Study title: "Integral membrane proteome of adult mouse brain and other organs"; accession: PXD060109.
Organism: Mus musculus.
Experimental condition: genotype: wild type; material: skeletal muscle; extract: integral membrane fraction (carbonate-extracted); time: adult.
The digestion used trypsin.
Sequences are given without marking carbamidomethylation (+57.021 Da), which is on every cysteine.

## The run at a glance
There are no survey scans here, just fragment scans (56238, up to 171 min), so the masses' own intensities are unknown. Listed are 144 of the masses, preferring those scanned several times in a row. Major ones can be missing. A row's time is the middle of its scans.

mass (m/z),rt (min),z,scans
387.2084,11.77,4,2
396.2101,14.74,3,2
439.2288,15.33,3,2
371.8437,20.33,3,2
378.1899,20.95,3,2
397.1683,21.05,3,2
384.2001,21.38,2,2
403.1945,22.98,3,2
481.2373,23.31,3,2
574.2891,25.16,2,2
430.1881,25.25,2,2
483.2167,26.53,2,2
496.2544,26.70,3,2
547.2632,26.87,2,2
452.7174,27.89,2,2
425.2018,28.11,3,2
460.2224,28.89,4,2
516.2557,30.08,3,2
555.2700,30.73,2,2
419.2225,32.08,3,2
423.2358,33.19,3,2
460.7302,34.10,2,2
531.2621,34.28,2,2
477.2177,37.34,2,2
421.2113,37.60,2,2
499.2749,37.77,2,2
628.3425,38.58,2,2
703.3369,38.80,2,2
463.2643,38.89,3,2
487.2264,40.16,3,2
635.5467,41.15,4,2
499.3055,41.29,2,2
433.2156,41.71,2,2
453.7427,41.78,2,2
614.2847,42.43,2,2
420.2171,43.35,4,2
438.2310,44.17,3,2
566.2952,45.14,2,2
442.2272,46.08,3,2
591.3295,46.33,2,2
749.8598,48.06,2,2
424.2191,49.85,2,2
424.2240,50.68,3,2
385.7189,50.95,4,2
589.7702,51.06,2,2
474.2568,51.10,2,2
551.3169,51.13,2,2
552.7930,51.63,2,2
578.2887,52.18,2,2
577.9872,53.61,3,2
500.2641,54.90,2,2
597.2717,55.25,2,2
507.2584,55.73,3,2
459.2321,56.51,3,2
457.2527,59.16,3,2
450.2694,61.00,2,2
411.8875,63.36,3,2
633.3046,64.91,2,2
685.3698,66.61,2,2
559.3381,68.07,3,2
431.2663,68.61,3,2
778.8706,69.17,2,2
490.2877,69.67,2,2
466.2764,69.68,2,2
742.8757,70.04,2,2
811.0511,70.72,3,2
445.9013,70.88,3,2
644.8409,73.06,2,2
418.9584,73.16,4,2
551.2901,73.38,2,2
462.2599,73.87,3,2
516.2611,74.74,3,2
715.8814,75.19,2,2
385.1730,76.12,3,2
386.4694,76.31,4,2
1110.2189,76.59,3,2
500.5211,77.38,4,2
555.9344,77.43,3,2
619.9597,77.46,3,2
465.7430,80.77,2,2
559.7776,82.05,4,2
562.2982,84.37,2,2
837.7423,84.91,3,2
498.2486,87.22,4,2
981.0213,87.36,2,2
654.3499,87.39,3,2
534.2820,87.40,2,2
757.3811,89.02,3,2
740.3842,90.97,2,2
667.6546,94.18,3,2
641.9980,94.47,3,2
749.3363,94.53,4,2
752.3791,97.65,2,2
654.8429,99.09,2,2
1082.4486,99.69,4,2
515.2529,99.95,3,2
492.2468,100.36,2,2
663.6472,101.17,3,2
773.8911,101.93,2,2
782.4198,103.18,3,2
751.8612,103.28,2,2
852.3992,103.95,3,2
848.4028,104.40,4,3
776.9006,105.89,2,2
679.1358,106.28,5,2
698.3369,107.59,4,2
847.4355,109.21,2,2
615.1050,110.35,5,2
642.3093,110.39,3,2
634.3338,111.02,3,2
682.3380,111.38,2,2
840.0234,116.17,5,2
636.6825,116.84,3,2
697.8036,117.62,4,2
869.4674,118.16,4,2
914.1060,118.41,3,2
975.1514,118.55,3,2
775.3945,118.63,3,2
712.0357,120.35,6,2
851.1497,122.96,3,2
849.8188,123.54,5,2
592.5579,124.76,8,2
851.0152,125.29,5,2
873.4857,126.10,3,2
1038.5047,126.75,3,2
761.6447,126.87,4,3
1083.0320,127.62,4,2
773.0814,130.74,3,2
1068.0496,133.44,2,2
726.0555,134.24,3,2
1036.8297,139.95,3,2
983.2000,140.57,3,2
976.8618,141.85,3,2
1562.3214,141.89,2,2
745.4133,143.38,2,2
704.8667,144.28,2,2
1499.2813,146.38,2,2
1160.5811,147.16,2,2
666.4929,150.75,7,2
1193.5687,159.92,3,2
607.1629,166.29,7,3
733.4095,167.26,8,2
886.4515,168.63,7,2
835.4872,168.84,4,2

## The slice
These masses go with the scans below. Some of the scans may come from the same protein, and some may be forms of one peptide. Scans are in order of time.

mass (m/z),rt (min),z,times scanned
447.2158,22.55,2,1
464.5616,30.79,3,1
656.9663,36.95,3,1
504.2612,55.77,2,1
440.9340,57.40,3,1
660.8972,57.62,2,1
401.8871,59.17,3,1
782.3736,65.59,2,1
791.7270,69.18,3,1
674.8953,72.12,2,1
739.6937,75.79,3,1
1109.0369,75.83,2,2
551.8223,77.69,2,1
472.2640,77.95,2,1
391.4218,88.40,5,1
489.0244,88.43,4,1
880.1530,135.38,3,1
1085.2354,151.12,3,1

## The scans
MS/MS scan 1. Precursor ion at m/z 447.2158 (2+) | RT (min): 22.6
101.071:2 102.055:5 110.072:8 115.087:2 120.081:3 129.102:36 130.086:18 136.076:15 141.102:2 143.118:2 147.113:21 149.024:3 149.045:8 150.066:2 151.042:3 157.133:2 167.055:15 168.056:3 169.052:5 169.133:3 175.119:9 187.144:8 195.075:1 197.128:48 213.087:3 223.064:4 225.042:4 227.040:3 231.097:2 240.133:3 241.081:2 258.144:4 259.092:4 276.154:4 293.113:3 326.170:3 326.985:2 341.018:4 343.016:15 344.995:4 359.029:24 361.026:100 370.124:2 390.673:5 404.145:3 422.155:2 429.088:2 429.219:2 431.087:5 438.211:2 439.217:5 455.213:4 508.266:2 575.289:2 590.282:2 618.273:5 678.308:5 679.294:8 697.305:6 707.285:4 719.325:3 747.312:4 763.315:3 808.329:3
Explained peaks: [(102.055, "immonium E"), (129.102, "y1-H2O"), (130.086, "y1-NH3"), (136.076, "immonium Y"), (147.113, "y1"), (195.075, "b2-H2O"), (213.087, "b2"), (258.144, "y2-H2O"), (276.154, "y2"), (438.211, "prec-H2O++"), (439.217, "y3"), (455.213, "b4"), (590.282, "a5"), (618.273, "b5"), (719.325, "a6"), (747.312, "b6")]
Proposed peptides: {"DPELYEK": "85%"}
From: SR-related and CTD-associated factor 8 (Scaf8, Q6DID3)

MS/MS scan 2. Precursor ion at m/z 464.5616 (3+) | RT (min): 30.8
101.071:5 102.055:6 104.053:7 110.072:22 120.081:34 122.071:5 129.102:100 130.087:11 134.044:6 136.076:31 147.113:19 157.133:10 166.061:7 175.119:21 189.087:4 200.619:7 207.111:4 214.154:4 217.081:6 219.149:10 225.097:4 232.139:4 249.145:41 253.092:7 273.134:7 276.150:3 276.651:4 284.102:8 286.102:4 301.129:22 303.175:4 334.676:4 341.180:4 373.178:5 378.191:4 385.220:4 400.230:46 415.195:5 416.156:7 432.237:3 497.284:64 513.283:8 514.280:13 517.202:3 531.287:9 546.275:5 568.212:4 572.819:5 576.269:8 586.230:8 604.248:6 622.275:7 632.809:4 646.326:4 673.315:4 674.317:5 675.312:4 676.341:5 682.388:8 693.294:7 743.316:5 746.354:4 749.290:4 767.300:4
Explained peaks: [(110.072, "immonium H"), (136.076, "immonium Y"), (175.119, "y1"), (189.087, "internal TS"), (200.619, "y4++"), (217.081, "internal DT"), (225.097, "internal HD-CO"), (232.139, "y2"), (249.145, "y5++"), (253.092, "internal HD"), (273.134, "a2"), (301.129, "b2"), (303.175, "y3"), (400.230, "y4"), (416.156, "b3"), (497.284, "y5"), (517.202, "b4"), (546.275, "y10++"), (586.230, "b5-H2O"), (749.290, "b6-H2O"), (767.300, "b6")]
Proposed peptides: {"YHDTSYKPPAGR": "99%"}
From: Myogenesis-regulating glycosidase (Myorg, Q69ZQ1)

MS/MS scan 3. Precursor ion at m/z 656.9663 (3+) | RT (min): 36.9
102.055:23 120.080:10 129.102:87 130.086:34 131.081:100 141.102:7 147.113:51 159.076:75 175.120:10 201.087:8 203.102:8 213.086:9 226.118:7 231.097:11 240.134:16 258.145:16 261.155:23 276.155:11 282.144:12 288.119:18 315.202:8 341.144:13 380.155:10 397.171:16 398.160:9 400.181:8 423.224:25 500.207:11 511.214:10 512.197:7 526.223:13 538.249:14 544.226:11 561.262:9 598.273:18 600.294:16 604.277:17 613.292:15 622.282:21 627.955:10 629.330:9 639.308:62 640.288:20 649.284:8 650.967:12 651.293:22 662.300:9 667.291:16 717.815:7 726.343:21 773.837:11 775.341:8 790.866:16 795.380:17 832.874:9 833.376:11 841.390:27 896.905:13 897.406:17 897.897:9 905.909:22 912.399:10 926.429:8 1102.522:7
Explained peaks: [(102.055, "immonium E"), (120.080, "immonium F"), (131.081, "a2"), (159.076, "b2"), (175.120, "y1"), (288.119, "b3"), (500.207, "b5-H2O"), (561.262, "y14+++"), (604.277, "y15+++"), (627.955, "y16+++"), (650.967, "prec-H2O+++"), (651.293, "prec-NH3+++"), (662.300, "y11++"), (667.291, "b12-NH3++"), (726.343, "y12++"), (775.341, "b7"), (790.866, "y13++"), (832.874, "y14-NH3++"), (833.376, "y14-NH3++ M+1"), (841.390, "y14++"), (896.905, "y15-H2O++"), (897.406, "y15-NH3++"), (897.897, "b16++"), (905.909, "y15++")]
Proposed peptides: {"SAETEKEMANMKE(-h2o)EFGR": "15%", "SAETEKEMANMKEE(-h2o)FGR": "15%"}
From: Myosin-6 (Myh6, Q02566), if the peptide is right

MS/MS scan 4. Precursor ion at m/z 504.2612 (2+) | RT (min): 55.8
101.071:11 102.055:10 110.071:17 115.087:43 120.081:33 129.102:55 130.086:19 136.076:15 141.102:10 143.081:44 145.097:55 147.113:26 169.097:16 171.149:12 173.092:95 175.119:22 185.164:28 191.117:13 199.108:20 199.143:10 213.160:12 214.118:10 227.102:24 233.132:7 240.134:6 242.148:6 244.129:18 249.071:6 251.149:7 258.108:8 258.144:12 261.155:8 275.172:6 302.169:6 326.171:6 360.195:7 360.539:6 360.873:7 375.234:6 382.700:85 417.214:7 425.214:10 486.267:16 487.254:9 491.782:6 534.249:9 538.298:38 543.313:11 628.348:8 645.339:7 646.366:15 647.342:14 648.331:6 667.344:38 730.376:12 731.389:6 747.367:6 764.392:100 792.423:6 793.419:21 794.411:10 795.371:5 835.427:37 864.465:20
Explained peaks: [(102.055, "immonium E"), (115.087, "internal AA-CO"), (136.076, "immonium Y"), (141.102, "internal AP-CO"), (143.081, "internal AA"), (145.097, "a2"), (169.097, "internal AP"), (173.092, "b2"), (175.119, "y1"), (199.108, "internal PE-CO"), (227.102, "internal PE"), (240.134, "internal AAP"), (244.129, "b3"), (382.700, "y6++"), (425.214, "y3"), (538.298, "y4"), (667.344, "y5"), (747.367, "y6-NH3"), (764.392, "y6"), (835.427, "y7")]
Proposed peptides: {"TAAPELSYR": "99%"}
From: Myogenesis-regulating glycosidase (Myorg, Q69ZQ1)

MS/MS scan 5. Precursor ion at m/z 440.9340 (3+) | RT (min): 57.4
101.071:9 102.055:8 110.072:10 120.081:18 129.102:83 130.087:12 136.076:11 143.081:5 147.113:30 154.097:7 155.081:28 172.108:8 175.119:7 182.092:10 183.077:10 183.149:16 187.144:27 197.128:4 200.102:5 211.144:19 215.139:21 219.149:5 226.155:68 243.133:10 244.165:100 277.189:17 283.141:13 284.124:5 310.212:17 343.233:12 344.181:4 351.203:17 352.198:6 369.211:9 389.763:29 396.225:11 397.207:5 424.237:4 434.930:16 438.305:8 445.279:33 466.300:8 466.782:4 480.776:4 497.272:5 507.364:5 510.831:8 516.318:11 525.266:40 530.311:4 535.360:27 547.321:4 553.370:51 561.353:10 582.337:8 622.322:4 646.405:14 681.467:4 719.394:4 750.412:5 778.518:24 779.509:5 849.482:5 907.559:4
Explained peaks: [(101.071, "a1"), (102.055, "immonium E"), (129.102, "y1-H2O"), (130.087, "y1-NH3"), (147.113, "y1"), (172.108, "a2"), (182.092, "b2-H2O"), (183.077, "b2-NH3"), (183.149, "internal PI-CO"), (187.144, "internal TL-CO"), (197.128, "internal VP"), (200.102, "b2"), (211.144, "internal PI"), (215.139, "internal TL"), (226.155, "y2-H2O"), (243.133, "internal LE"), (244.165, "y2"), (277.189, "y5++"), (283.141, "b3-H2O"), (284.124, "b3-NH3"), (310.212, "internal PIV"), (343.233, "y3"), (344.181, "internal TLE"), (389.763, "y7++"), (396.225, "b4-H2O"), (397.207, "b4-NH3"), (424.237, "b8-H2O++"), (434.930, "prec-H2O+++"), (438.305, "y4-H2O"), (445.279, "y8-H2O++"), (480.776, "b9-H2O++"), (510.831, "y9++"), (525.266, "b5-H2O"), (530.311, "b10-H2O++"), (535.360, "internal PKPIV"), (553.370, "y5"), (561.353, "y10++"), (622.322, "b6-H2O"), (681.467, "y6"), (750.412, "b7-H2O"), (778.518, "y7"), (907.559, "y8")]
Proposed peptides: {"QATLEPKPIVPK": "99%"}
From: Junctophilin-2 (Jph2, Q9ET78)

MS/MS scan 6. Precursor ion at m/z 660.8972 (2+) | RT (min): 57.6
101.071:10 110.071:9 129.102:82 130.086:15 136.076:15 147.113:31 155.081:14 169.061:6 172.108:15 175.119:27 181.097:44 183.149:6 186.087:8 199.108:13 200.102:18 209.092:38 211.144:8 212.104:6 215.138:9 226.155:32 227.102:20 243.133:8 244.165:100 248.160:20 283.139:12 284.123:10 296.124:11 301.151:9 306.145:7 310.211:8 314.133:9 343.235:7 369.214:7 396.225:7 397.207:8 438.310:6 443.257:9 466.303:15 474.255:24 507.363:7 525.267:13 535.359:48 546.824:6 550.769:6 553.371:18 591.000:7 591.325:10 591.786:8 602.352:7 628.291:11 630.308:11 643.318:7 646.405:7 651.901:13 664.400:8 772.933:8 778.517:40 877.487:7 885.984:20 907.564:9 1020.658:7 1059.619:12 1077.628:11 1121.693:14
Same neutral mass as scan 5, in a different charge state and at about the same time. Shared peaks include scan 5's b2, y1, y2, y3, y5, y7 and y8.
Explained peaks: [(101.071, "a1"), (129.102, "y1-H2O"), (130.086, "y1-NH3"), (147.113, "y1"), (172.108, "a2"), (200.102, "b2"), (226.155, "y2-H2O"), (244.165, "y2"), (283.139, "b3-H2O"), (284.123, "b3-NH3"), (301.151, "b3"), (310.211, "internal PIV"), (343.235, "y3"), (396.225, "b4-H2O"), (397.207, "b4-NH3"), (438.310, "y4-H2O"), (525.267, "b5-H2O"), (535.359, "internal PKPIV"), (553.371, "y5"), (651.901, "prec-H2O++"), (778.517, "y7"), (907.564, "y8"), (1020.658, "y9"), (1059.619, "b10-H2O"), (1077.628, "b10"), (1121.693, "y10")]
Proposed peptides: {"QATLEPKPIVPK": "99%"}
From: Junctophilin-2 (Jph2, Q9ET78)

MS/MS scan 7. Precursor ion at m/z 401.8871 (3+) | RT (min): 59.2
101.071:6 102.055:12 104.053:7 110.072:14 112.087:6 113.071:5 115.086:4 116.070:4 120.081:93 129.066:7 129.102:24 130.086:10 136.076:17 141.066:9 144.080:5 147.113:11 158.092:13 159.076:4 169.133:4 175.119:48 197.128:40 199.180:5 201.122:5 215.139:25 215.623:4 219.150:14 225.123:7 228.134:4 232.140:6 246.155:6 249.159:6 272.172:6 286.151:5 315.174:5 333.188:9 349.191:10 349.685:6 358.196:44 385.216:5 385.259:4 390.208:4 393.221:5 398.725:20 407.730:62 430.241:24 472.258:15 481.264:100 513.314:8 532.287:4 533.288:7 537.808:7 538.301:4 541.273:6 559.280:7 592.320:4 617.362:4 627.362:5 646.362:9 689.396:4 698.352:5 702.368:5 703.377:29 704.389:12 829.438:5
Explained peaks: [(102.055, "a1"), (112.087, "immonium R-NH3"), (120.081, "immonium F"), (141.066, "internal TG-H2O"), (158.092, "y1-NH3"), (159.076, "internal TG"), (175.119, "y1"), (215.139, "a2"), (215.623, "y4++"), (225.123, "b2-H2O"), (232.140, "y2"), (286.151, "internal RE"), (315.174, "y3-H2O"), (333.188, "y3"), (349.191, "y6-H2O++"), (349.685, "y6-NH3++"), (358.196, "y6++"), (398.725, "y7-H2O++"), (407.730, "y7++"), (430.241, "y4"), (472.258, "y8-H2O++"), (481.264, "y8++"), (532.287, "internal FVRE"), (537.808, "y9++"), (541.273, "y5-H2O"), (559.280, "y5"), (627.362, "b5-H2O"), (698.352, "y6-NH3")]
Proposed peptides: {"ELFVREPTGR": "99%"}
From: Myogenesis-regulating glycosidase (Myorg, Q69ZQ1)

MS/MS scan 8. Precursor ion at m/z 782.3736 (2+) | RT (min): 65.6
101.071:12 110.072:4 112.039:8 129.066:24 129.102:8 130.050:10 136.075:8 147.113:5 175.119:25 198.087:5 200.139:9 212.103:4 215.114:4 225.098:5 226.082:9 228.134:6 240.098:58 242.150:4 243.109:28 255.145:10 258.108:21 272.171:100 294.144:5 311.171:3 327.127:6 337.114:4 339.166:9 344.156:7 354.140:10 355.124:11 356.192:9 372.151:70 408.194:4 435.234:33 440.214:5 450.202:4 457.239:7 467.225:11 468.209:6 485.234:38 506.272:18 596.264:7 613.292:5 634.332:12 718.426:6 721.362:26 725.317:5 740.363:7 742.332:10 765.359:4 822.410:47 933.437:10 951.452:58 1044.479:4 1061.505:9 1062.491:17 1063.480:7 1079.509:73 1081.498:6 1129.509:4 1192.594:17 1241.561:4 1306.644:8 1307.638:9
Explained peaks: [(101.071, "immonium Q"), (130.050, "b1"), (136.075, "immonium Y"), (175.119, "y1"), (200.139, "internal NL-CO"), (215.114, "internal QN-CO"), (228.134, "internal NL"), (240.098, "b2-H2O"), (242.150, "internal LQ"), (243.109, "internal QN"), (255.145, "y2-NH3"), (258.108, "b2"), (272.171, "y2"), (344.156, "a3"), (354.140, "b3-H2O"), (355.124, "b3-NH3"), (356.192, "internal QNL"), (372.151, "b3"), (435.234, "y3"), (457.239, "a4"), (467.225, "b4-H2O"), (468.209, "b4-NH3"), (485.234, "b4"), (506.272, "y4"), (596.264, "b5-NH3"), (613.292, "b5"), (634.332, "y5"), (721.362, "y6"), (742.332, "b6"), (822.410, "y7"), (933.437, "y8-H2O"), (951.452, "y8"), (1061.505, "y9-H2O"), (1062.491, "y9-NH3"), (1079.509, "y9"), (1129.509, "b10"), (1192.594, "y10"), (1306.644, "y11"), (1307.638, "y11 M+1")]
Proposed peptides: {"(ac)-SQNLQETSQAYPR": "99%"}
From: Myogenesis-regulating glycosidase (Myorg, Q69ZQ1)

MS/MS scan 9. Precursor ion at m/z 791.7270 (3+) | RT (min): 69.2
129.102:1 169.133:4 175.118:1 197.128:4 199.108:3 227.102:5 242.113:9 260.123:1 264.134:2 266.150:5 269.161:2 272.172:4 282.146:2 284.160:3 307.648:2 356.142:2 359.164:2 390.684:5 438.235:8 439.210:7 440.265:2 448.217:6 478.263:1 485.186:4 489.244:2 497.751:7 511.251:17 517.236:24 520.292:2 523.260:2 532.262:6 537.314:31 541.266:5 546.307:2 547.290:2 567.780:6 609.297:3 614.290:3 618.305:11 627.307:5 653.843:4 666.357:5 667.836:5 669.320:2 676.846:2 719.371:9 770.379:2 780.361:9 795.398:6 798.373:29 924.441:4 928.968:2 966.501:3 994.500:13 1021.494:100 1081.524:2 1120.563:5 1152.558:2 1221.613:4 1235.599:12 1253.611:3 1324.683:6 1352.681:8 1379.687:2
Explained peaks: [(169.133, "internal PV-CO"), (175.118, "y1"), (197.128, "internal PV"), (199.108, "internal PE-CO"), (227.102, "internal PE"), (242.113, "internal SAT-H2O"), (260.123, "internal SAT"), (264.134, "internal PPS-H2O"), (266.150, "internal APP"), (269.161, "y5++"), (272.172, "y2"), (282.146, "internal PPS"), (284.160, "internal SPV"), (307.648, "b6++"), (356.142, "internal PEE"), (359.164, "b3"), (390.684, "b8-H2O++"), (439.210, "b9-H2O++"), (440.265, "y4"), (448.217, "b9++"), (478.263, "internal PPSPV"), (485.186, "internal PEEE"), (489.244, "a5"), (497.751, "b10++"), (511.251, "y9++"), (517.236, "b5"), (520.292, "y5-NH3"), (532.262, "b11-H2O++"), (537.314, "y5"), (541.266, "b11++"), (567.780, "b12-H2O++"), (614.290, "b6"), (618.305, "b13-H2O++"), (627.307, "b13++"), (666.357, "y6"), (667.836, "b14-H2O++"), (676.846, "b14++"), (770.379, "a8"), (780.361, "b8-H2O"), (795.398, "y7"), (798.373, "b8"), (924.441, "y8"), (928.968, "y18++"), (966.501, "a10"), (994.500, "b10"), (1021.494, "y9"), (1081.524, "b11"), (1120.563, "y10"), (1152.558, "b12"), (1221.613, "y11"), (1235.599, "b13-H2O"), (1253.611, "b13"), (1324.683, "a14"), (1352.681, "b14"), (1379.687, "y13")]
Proposed peptides: {"RSDSAPPSPVSATVPEEEPPAPR": "99%"}
From: Junctophilin-2 (Jph2, Q9ET78)

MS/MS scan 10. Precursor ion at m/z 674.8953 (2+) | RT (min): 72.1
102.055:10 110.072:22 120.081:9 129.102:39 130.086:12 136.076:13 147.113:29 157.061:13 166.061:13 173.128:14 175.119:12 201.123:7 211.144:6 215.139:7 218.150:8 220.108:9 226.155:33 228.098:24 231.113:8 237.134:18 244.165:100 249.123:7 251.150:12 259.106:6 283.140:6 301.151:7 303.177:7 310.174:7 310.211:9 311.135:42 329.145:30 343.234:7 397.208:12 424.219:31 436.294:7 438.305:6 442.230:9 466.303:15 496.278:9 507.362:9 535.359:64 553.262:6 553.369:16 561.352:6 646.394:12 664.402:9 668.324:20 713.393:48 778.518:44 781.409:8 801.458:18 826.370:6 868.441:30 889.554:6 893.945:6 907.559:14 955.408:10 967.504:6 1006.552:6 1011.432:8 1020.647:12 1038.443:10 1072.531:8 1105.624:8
Relative to scan 5, this peptide measures about 28.00 Da heavier. Recurring here: that scan's y1, y2, y3, y5, y7, y8 and y10++. Shifted by that mass: scan 5's b2 to 228.098.
Explained peaks: [(102.055, "immonium E"), (129.102, "y1-H2O"), (130.086, "y1-NH3"), (147.113, "y1"), (157.061, "b1"), (211.144, "internal PI"), (215.139, "internal TL"), (226.155, "y2-H2O"), (228.098, "b2"), (244.165, "y2"), (301.151, "a3"), (310.211, "internal PIV"), (311.135, "b3-H2O"), (329.145, "b3"), (343.234, "y3"), (424.219, "b4-H2O"), (436.294, "internal PKPI"), (438.305, "y4-H2O"), (442.230, "b4"), (535.359, "internal PKPIV"), (553.262, "b5-H2O"), (553.369, "y5"), (561.352, "y10++"), (668.324, "b6"), (778.518, "y7"), (889.554, "y8-H2O"), (907.559, "y8"), (1006.552, "b9"), (1020.647, "y9"), (1105.624, "b10")]
Proposed peptides: {"(fo)-QATLEPKPIVPK": "90%"}
From: Junctophilin-2 (Jph2, Q9ET78)

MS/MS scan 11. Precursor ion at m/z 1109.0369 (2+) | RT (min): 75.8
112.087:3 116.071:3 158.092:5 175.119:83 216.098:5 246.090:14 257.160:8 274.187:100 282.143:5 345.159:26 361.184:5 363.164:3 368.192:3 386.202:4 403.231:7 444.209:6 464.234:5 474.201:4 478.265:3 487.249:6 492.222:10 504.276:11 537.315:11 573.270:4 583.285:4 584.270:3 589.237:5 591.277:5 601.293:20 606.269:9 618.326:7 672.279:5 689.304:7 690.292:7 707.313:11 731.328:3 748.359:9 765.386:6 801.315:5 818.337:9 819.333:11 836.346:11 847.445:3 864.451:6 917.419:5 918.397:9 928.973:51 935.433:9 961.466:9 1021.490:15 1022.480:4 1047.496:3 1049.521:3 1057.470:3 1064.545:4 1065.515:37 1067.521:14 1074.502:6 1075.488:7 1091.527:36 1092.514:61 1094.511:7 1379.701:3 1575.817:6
Against scan 9, the neutral mass is about 156.10 Da lighter. Recurring here: that scan's y1, y5, y9, y13 and y18++.
Explained peaks: [(112.087, "immonium R-NH3"), (158.092, "y1-NH3"), (175.119, "y1"), (282.143, "internal PPS"), (478.265, "internal PPSPV"), (537.315, "y5"), (928.973, "y18++"), (1021.490, "y9"), (1065.515, "y21++"), (1379.701, "y13"), (1575.817, "y15")]
Proposed peptides: {"SDSAPPSPVSATVPEEEPPAPR": "50%"}
From: Junctophilin-2 (Jph2, Q9ET78), if the peptide is right

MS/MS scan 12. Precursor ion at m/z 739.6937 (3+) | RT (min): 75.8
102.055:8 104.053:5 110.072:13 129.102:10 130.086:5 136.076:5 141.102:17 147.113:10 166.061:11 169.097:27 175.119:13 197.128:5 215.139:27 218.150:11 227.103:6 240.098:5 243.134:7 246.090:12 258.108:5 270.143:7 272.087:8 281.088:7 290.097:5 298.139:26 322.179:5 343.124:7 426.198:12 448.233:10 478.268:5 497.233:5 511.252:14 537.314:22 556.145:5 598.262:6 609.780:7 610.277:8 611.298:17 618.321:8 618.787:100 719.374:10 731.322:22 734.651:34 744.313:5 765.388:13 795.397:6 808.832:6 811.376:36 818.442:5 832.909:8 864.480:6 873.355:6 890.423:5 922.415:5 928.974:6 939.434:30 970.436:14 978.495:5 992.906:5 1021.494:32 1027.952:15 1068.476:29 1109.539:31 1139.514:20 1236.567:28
Compared with scan 9, the neutral mass is about 156.10 Da lighter. The peaks in common include scan 9's y1, y5, y7, y9, y9++ and y18++.
Explained peaks: [(102.055, "immonium E"), (175.119, "y1"), (272.087, "b3-H2O"), (290.097, "b3"), (343.124, "b4-H2O"), (511.252, "y9++"), (537.314, "y5"), (795.397, "y7"), (928.974, "y18++"), (1021.494, "y9")]
Proposed peptides: {"SDSAPPSPVSATVPEEEPPAPR": "90%"}
From: Junctophilin-2 (Jph2, Q9ET78)
Further peaks fit a co-eluting peptide: ELPAEQAEYCIR/2 at m/z 739.85, with b2 243.134, y3 448.233, y4 611.298, y6 811.376, y7 939.434, y8 1068.476, y9 1139.514, y10 1236.567

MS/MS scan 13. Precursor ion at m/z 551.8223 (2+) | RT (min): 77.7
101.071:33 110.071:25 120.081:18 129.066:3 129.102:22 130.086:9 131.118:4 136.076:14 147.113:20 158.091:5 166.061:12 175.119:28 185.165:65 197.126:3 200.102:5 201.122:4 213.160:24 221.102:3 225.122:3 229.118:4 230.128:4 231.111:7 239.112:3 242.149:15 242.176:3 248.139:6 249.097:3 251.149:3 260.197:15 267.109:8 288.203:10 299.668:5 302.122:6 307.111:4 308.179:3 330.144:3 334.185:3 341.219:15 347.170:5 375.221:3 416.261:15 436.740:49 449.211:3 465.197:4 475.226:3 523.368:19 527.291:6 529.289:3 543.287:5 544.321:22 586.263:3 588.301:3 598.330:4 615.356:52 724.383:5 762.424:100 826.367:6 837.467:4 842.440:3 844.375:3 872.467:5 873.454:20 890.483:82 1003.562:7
Explained peaks: [(101.071, "immonium Q"), (120.081, "immonium F"), (158.091, "y1-NH3"), (175.119, "y1"), (185.165, "a2"), (200.102, "internal AQ"), (213.160, "b2"), (242.149, "internal LQ"), (288.203, "y2"), (299.668, "y5-NH3++"), (308.179, "y5++"), (341.219, "b3"), (347.170, "internal QFA"), (416.261, "y3"), (475.226, "internal QFAQ"), (527.291, "y4-NH3"), (544.321, "y4"), (598.330, "y5-NH3"), (615.356, "y5"), (762.424, "y6"), (873.454, "y7-NH3"), (890.483, "y7"), (1003.562, "y8")]
Proposed peptides: {"VLQFAQQIR": "99%"}
From: Myogenesis-regulating glycosidase (Myorg, Q69ZQ1)

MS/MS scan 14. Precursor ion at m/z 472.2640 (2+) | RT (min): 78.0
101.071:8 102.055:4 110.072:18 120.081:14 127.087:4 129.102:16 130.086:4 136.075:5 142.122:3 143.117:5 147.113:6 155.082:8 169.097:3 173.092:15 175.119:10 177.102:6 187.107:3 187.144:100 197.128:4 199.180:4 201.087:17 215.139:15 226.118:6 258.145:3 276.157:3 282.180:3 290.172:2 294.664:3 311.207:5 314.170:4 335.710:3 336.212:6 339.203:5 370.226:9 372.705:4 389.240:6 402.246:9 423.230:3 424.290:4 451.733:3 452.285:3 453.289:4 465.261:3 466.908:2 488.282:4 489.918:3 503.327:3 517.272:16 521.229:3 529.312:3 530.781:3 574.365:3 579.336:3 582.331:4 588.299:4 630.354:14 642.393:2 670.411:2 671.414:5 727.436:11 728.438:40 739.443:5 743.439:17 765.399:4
Explained peaks: [(102.055, "immonium E"), (173.092, "a2"), (175.119, "y1"), (201.087, "b2"), (314.170, "b3"), (402.246, "y3"), (517.272, "y4"), (630.354, "y5"), (743.439, "y6")]
Proposed peptides: {"AELLDLNR": "99%"}
From: Myogenesis-regulating glycosidase (Myorg, Q69ZQ1)

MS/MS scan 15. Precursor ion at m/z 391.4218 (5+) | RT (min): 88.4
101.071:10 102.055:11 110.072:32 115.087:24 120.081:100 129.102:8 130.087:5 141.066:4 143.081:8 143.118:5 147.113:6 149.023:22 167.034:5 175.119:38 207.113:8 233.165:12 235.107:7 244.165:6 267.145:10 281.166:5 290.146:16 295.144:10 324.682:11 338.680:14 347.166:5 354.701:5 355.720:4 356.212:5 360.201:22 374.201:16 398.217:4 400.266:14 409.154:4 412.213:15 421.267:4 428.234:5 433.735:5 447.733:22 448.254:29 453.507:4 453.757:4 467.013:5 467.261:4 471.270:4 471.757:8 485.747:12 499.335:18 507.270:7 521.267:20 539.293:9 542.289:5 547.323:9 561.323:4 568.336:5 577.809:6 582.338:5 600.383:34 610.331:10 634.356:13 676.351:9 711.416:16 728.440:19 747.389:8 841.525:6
Explained peaks: [(101.071, "immonium Q"), (110.072, "immonium H"), (115.087, "a2"), (120.081, "immonium F"), (129.102, "y1-H2O"), (130.087, "y1-NH3"), (143.081, "b2"), (147.113, "y1"), (244.165, "y2"), (355.720, "y6-H2O++"), (356.212, "y6-NH3++"), (398.217, "internal LHF"), (400.266, "y3"), (421.267, "y7++"), (499.335, "y4"), (568.336, "y9++"), (600.383, "y5"), (711.416, "y6-NH3"), (728.440, "y6"), (841.525, "y7")]
Proposed peptides: {"AADGRPLHFFIQTVRPK": "99%"}
From: Myogenesis-regulating glycosidase (Myorg, Q69ZQ1)

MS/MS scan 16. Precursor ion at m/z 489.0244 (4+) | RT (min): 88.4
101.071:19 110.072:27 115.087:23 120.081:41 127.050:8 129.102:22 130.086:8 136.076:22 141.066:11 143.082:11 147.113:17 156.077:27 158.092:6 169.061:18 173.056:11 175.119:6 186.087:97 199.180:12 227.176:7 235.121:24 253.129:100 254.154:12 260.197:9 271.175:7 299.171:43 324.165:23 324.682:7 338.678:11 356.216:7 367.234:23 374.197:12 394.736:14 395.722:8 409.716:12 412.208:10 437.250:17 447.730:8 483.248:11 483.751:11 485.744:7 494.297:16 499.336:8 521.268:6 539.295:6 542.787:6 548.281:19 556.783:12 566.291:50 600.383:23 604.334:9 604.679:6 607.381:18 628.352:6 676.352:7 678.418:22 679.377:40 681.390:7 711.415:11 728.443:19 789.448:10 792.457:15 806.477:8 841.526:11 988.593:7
Same neutral mass as scan 15, in a different charge state and at about the same time. Recurring here: that scan's b2, y1, y4, y5, y6 and y7.
Explained peaks: [(101.071, "immonium Q"), (110.072, "immonium H"), (115.087, "a2"), (120.081, "immonium F"), (129.102, "y1-H2O"), (130.086, "y1-NH3"), (143.082, "b2"), (147.113, "y1"), (356.216, "y6-NH3++"), (409.716, "b8++"), (483.248, "b9++"), (483.751, "b9++ M+1"), (499.336, "y4"), (556.783, "b10++"), (600.383, "y5"), (604.334, "y15+++"), (628.352, "y10-NH3++"), (711.415, "y6-NH3"), (728.443, "y6"), (841.526, "y7"), (988.593, "y8")]
Proposed peptides: {"AADGRPLHFFIQTVRPK": "99%"}
From: Myogenesis-regulating glycosidase (Myorg, Q69ZQ1)
Further peaks fit a co-eluting peptide: GDQALSFLK/2 at m/z 489.77, with b2 173.056, y2 260.197, y4 494.297, y5 607.381, y6 678.418, y7 806.477

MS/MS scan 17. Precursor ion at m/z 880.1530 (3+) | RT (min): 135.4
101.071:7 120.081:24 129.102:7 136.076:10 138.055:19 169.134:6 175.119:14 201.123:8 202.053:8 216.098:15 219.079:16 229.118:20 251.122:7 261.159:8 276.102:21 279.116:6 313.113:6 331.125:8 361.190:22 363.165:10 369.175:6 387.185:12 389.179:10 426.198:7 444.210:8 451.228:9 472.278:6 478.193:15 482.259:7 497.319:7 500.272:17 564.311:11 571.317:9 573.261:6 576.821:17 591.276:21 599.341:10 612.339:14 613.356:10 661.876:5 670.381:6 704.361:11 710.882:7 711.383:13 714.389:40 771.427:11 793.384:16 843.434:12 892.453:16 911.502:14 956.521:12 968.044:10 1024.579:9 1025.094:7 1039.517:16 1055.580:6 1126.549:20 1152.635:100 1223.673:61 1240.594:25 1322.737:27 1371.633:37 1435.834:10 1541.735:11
Explained peaks: [(101.071, "immonium Q"), (120.081, "immonium F"), (175.119, "y1"), (201.123, "a2"), (216.098, "internal SQ"), (229.118, "b2"), (261.159, "internal FL"), (313.113, "internal DSQ-H2O"), (331.125, "internal DSQ"), (363.165, "internal SQF"), (387.185, "internal IGDT"), (426.198, "b4-H2O"), (444.210, "b4"), (478.193, "internal DSQF"), (573.261, "b5-H2O"), (576.821, "y10++"), (591.276, "b5"), (612.339, "y11++"), (661.876, "y12++"), (704.361, "b6"), (714.389, "y6"), (843.434, "y7"), (911.502, "y17++"), (956.521, "y8"), (968.044, "y18++"), (1024.579, "y19++"), (1055.580, "y9"), (1152.635, "y10"), (1223.673, "y11"), (1322.737, "y12"), (1435.834, "y13")]
Proposed peptides: {"IDSQFLIGDTLLVAPVLEPGKQER": "99%"}
From: Myogenesis-regulating glycosidase (Myorg, Q69ZQ1)

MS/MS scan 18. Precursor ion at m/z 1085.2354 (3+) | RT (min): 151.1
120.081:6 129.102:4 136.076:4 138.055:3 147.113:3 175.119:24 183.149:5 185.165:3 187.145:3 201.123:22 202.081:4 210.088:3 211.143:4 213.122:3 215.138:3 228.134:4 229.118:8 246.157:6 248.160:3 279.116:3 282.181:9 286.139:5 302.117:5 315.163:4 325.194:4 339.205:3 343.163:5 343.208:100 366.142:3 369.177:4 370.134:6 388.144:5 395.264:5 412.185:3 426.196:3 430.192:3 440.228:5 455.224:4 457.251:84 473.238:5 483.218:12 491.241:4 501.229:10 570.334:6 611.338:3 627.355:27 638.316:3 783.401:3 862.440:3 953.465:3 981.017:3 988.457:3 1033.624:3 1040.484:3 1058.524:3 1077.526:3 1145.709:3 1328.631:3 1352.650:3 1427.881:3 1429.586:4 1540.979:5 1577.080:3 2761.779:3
Explained peaks: none
Proposed peptides: no peptide assigned

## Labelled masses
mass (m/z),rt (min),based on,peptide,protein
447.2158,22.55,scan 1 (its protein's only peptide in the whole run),DPELYEK,Scaf8 (rests on one peptide)
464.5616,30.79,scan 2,YHDTSYKPPAGR,Myorg
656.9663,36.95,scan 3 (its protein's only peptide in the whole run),SAETEKEMANMKE(-h2o)EFGR (only a guess),"Myh6, if the peptide is right (rests on one peptide)"
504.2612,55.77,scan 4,TAAPELSYR,Myorg
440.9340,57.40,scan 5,QATLEPKPIVPK,Jph2
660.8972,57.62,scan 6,QATLEPKPIVPK,Jph2
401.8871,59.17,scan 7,ELFVREPTGR,Myorg
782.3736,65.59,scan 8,(ac)-SQNLQETSQAYPR,Myorg
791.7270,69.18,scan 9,RSDSAPPSPVSATVPEEEPPAPR,Jph2
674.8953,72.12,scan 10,(fo)-QATLEPKPIVPK,Jph2
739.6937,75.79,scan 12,SDSAPPSPVSATVPEEEPPAPR,Jph2
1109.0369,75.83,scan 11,SDSAPPSPVSATVPEEEPPAPR (uncertain),"Jph2, if the peptide is right"
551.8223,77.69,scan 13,VLQFAQQIR,Myorg
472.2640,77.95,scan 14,AELLDLNR,Myorg
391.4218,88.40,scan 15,AADGRPLHFFIQTVRPK,Myorg
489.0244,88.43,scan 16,AADGRPLHFFIQTVRPK,Myorg
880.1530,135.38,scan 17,IDSQFLIGDTLLVAPVLEPGKQER,Myorg
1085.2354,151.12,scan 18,unlabelled,-

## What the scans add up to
- Scans 2, 4, 7, 8, 13, 14, 15, 16 and 17: 8 peptides of Myogenesis-regulating glycosidase (Myorg, Q69ZQ1). These scans cover residues 2-14, 89-96, 136-152, 261-281, 332-340, 408-417 and 652-675 of its 716 residues.
- Scans 5, 6, 9, 10 and 12: 3 peptides of Junctophilin-2 (Jph2, Q9ET78). These scans cover residues 590-612 and 619-630 of its 696 residues. Scan 11 may belong here too.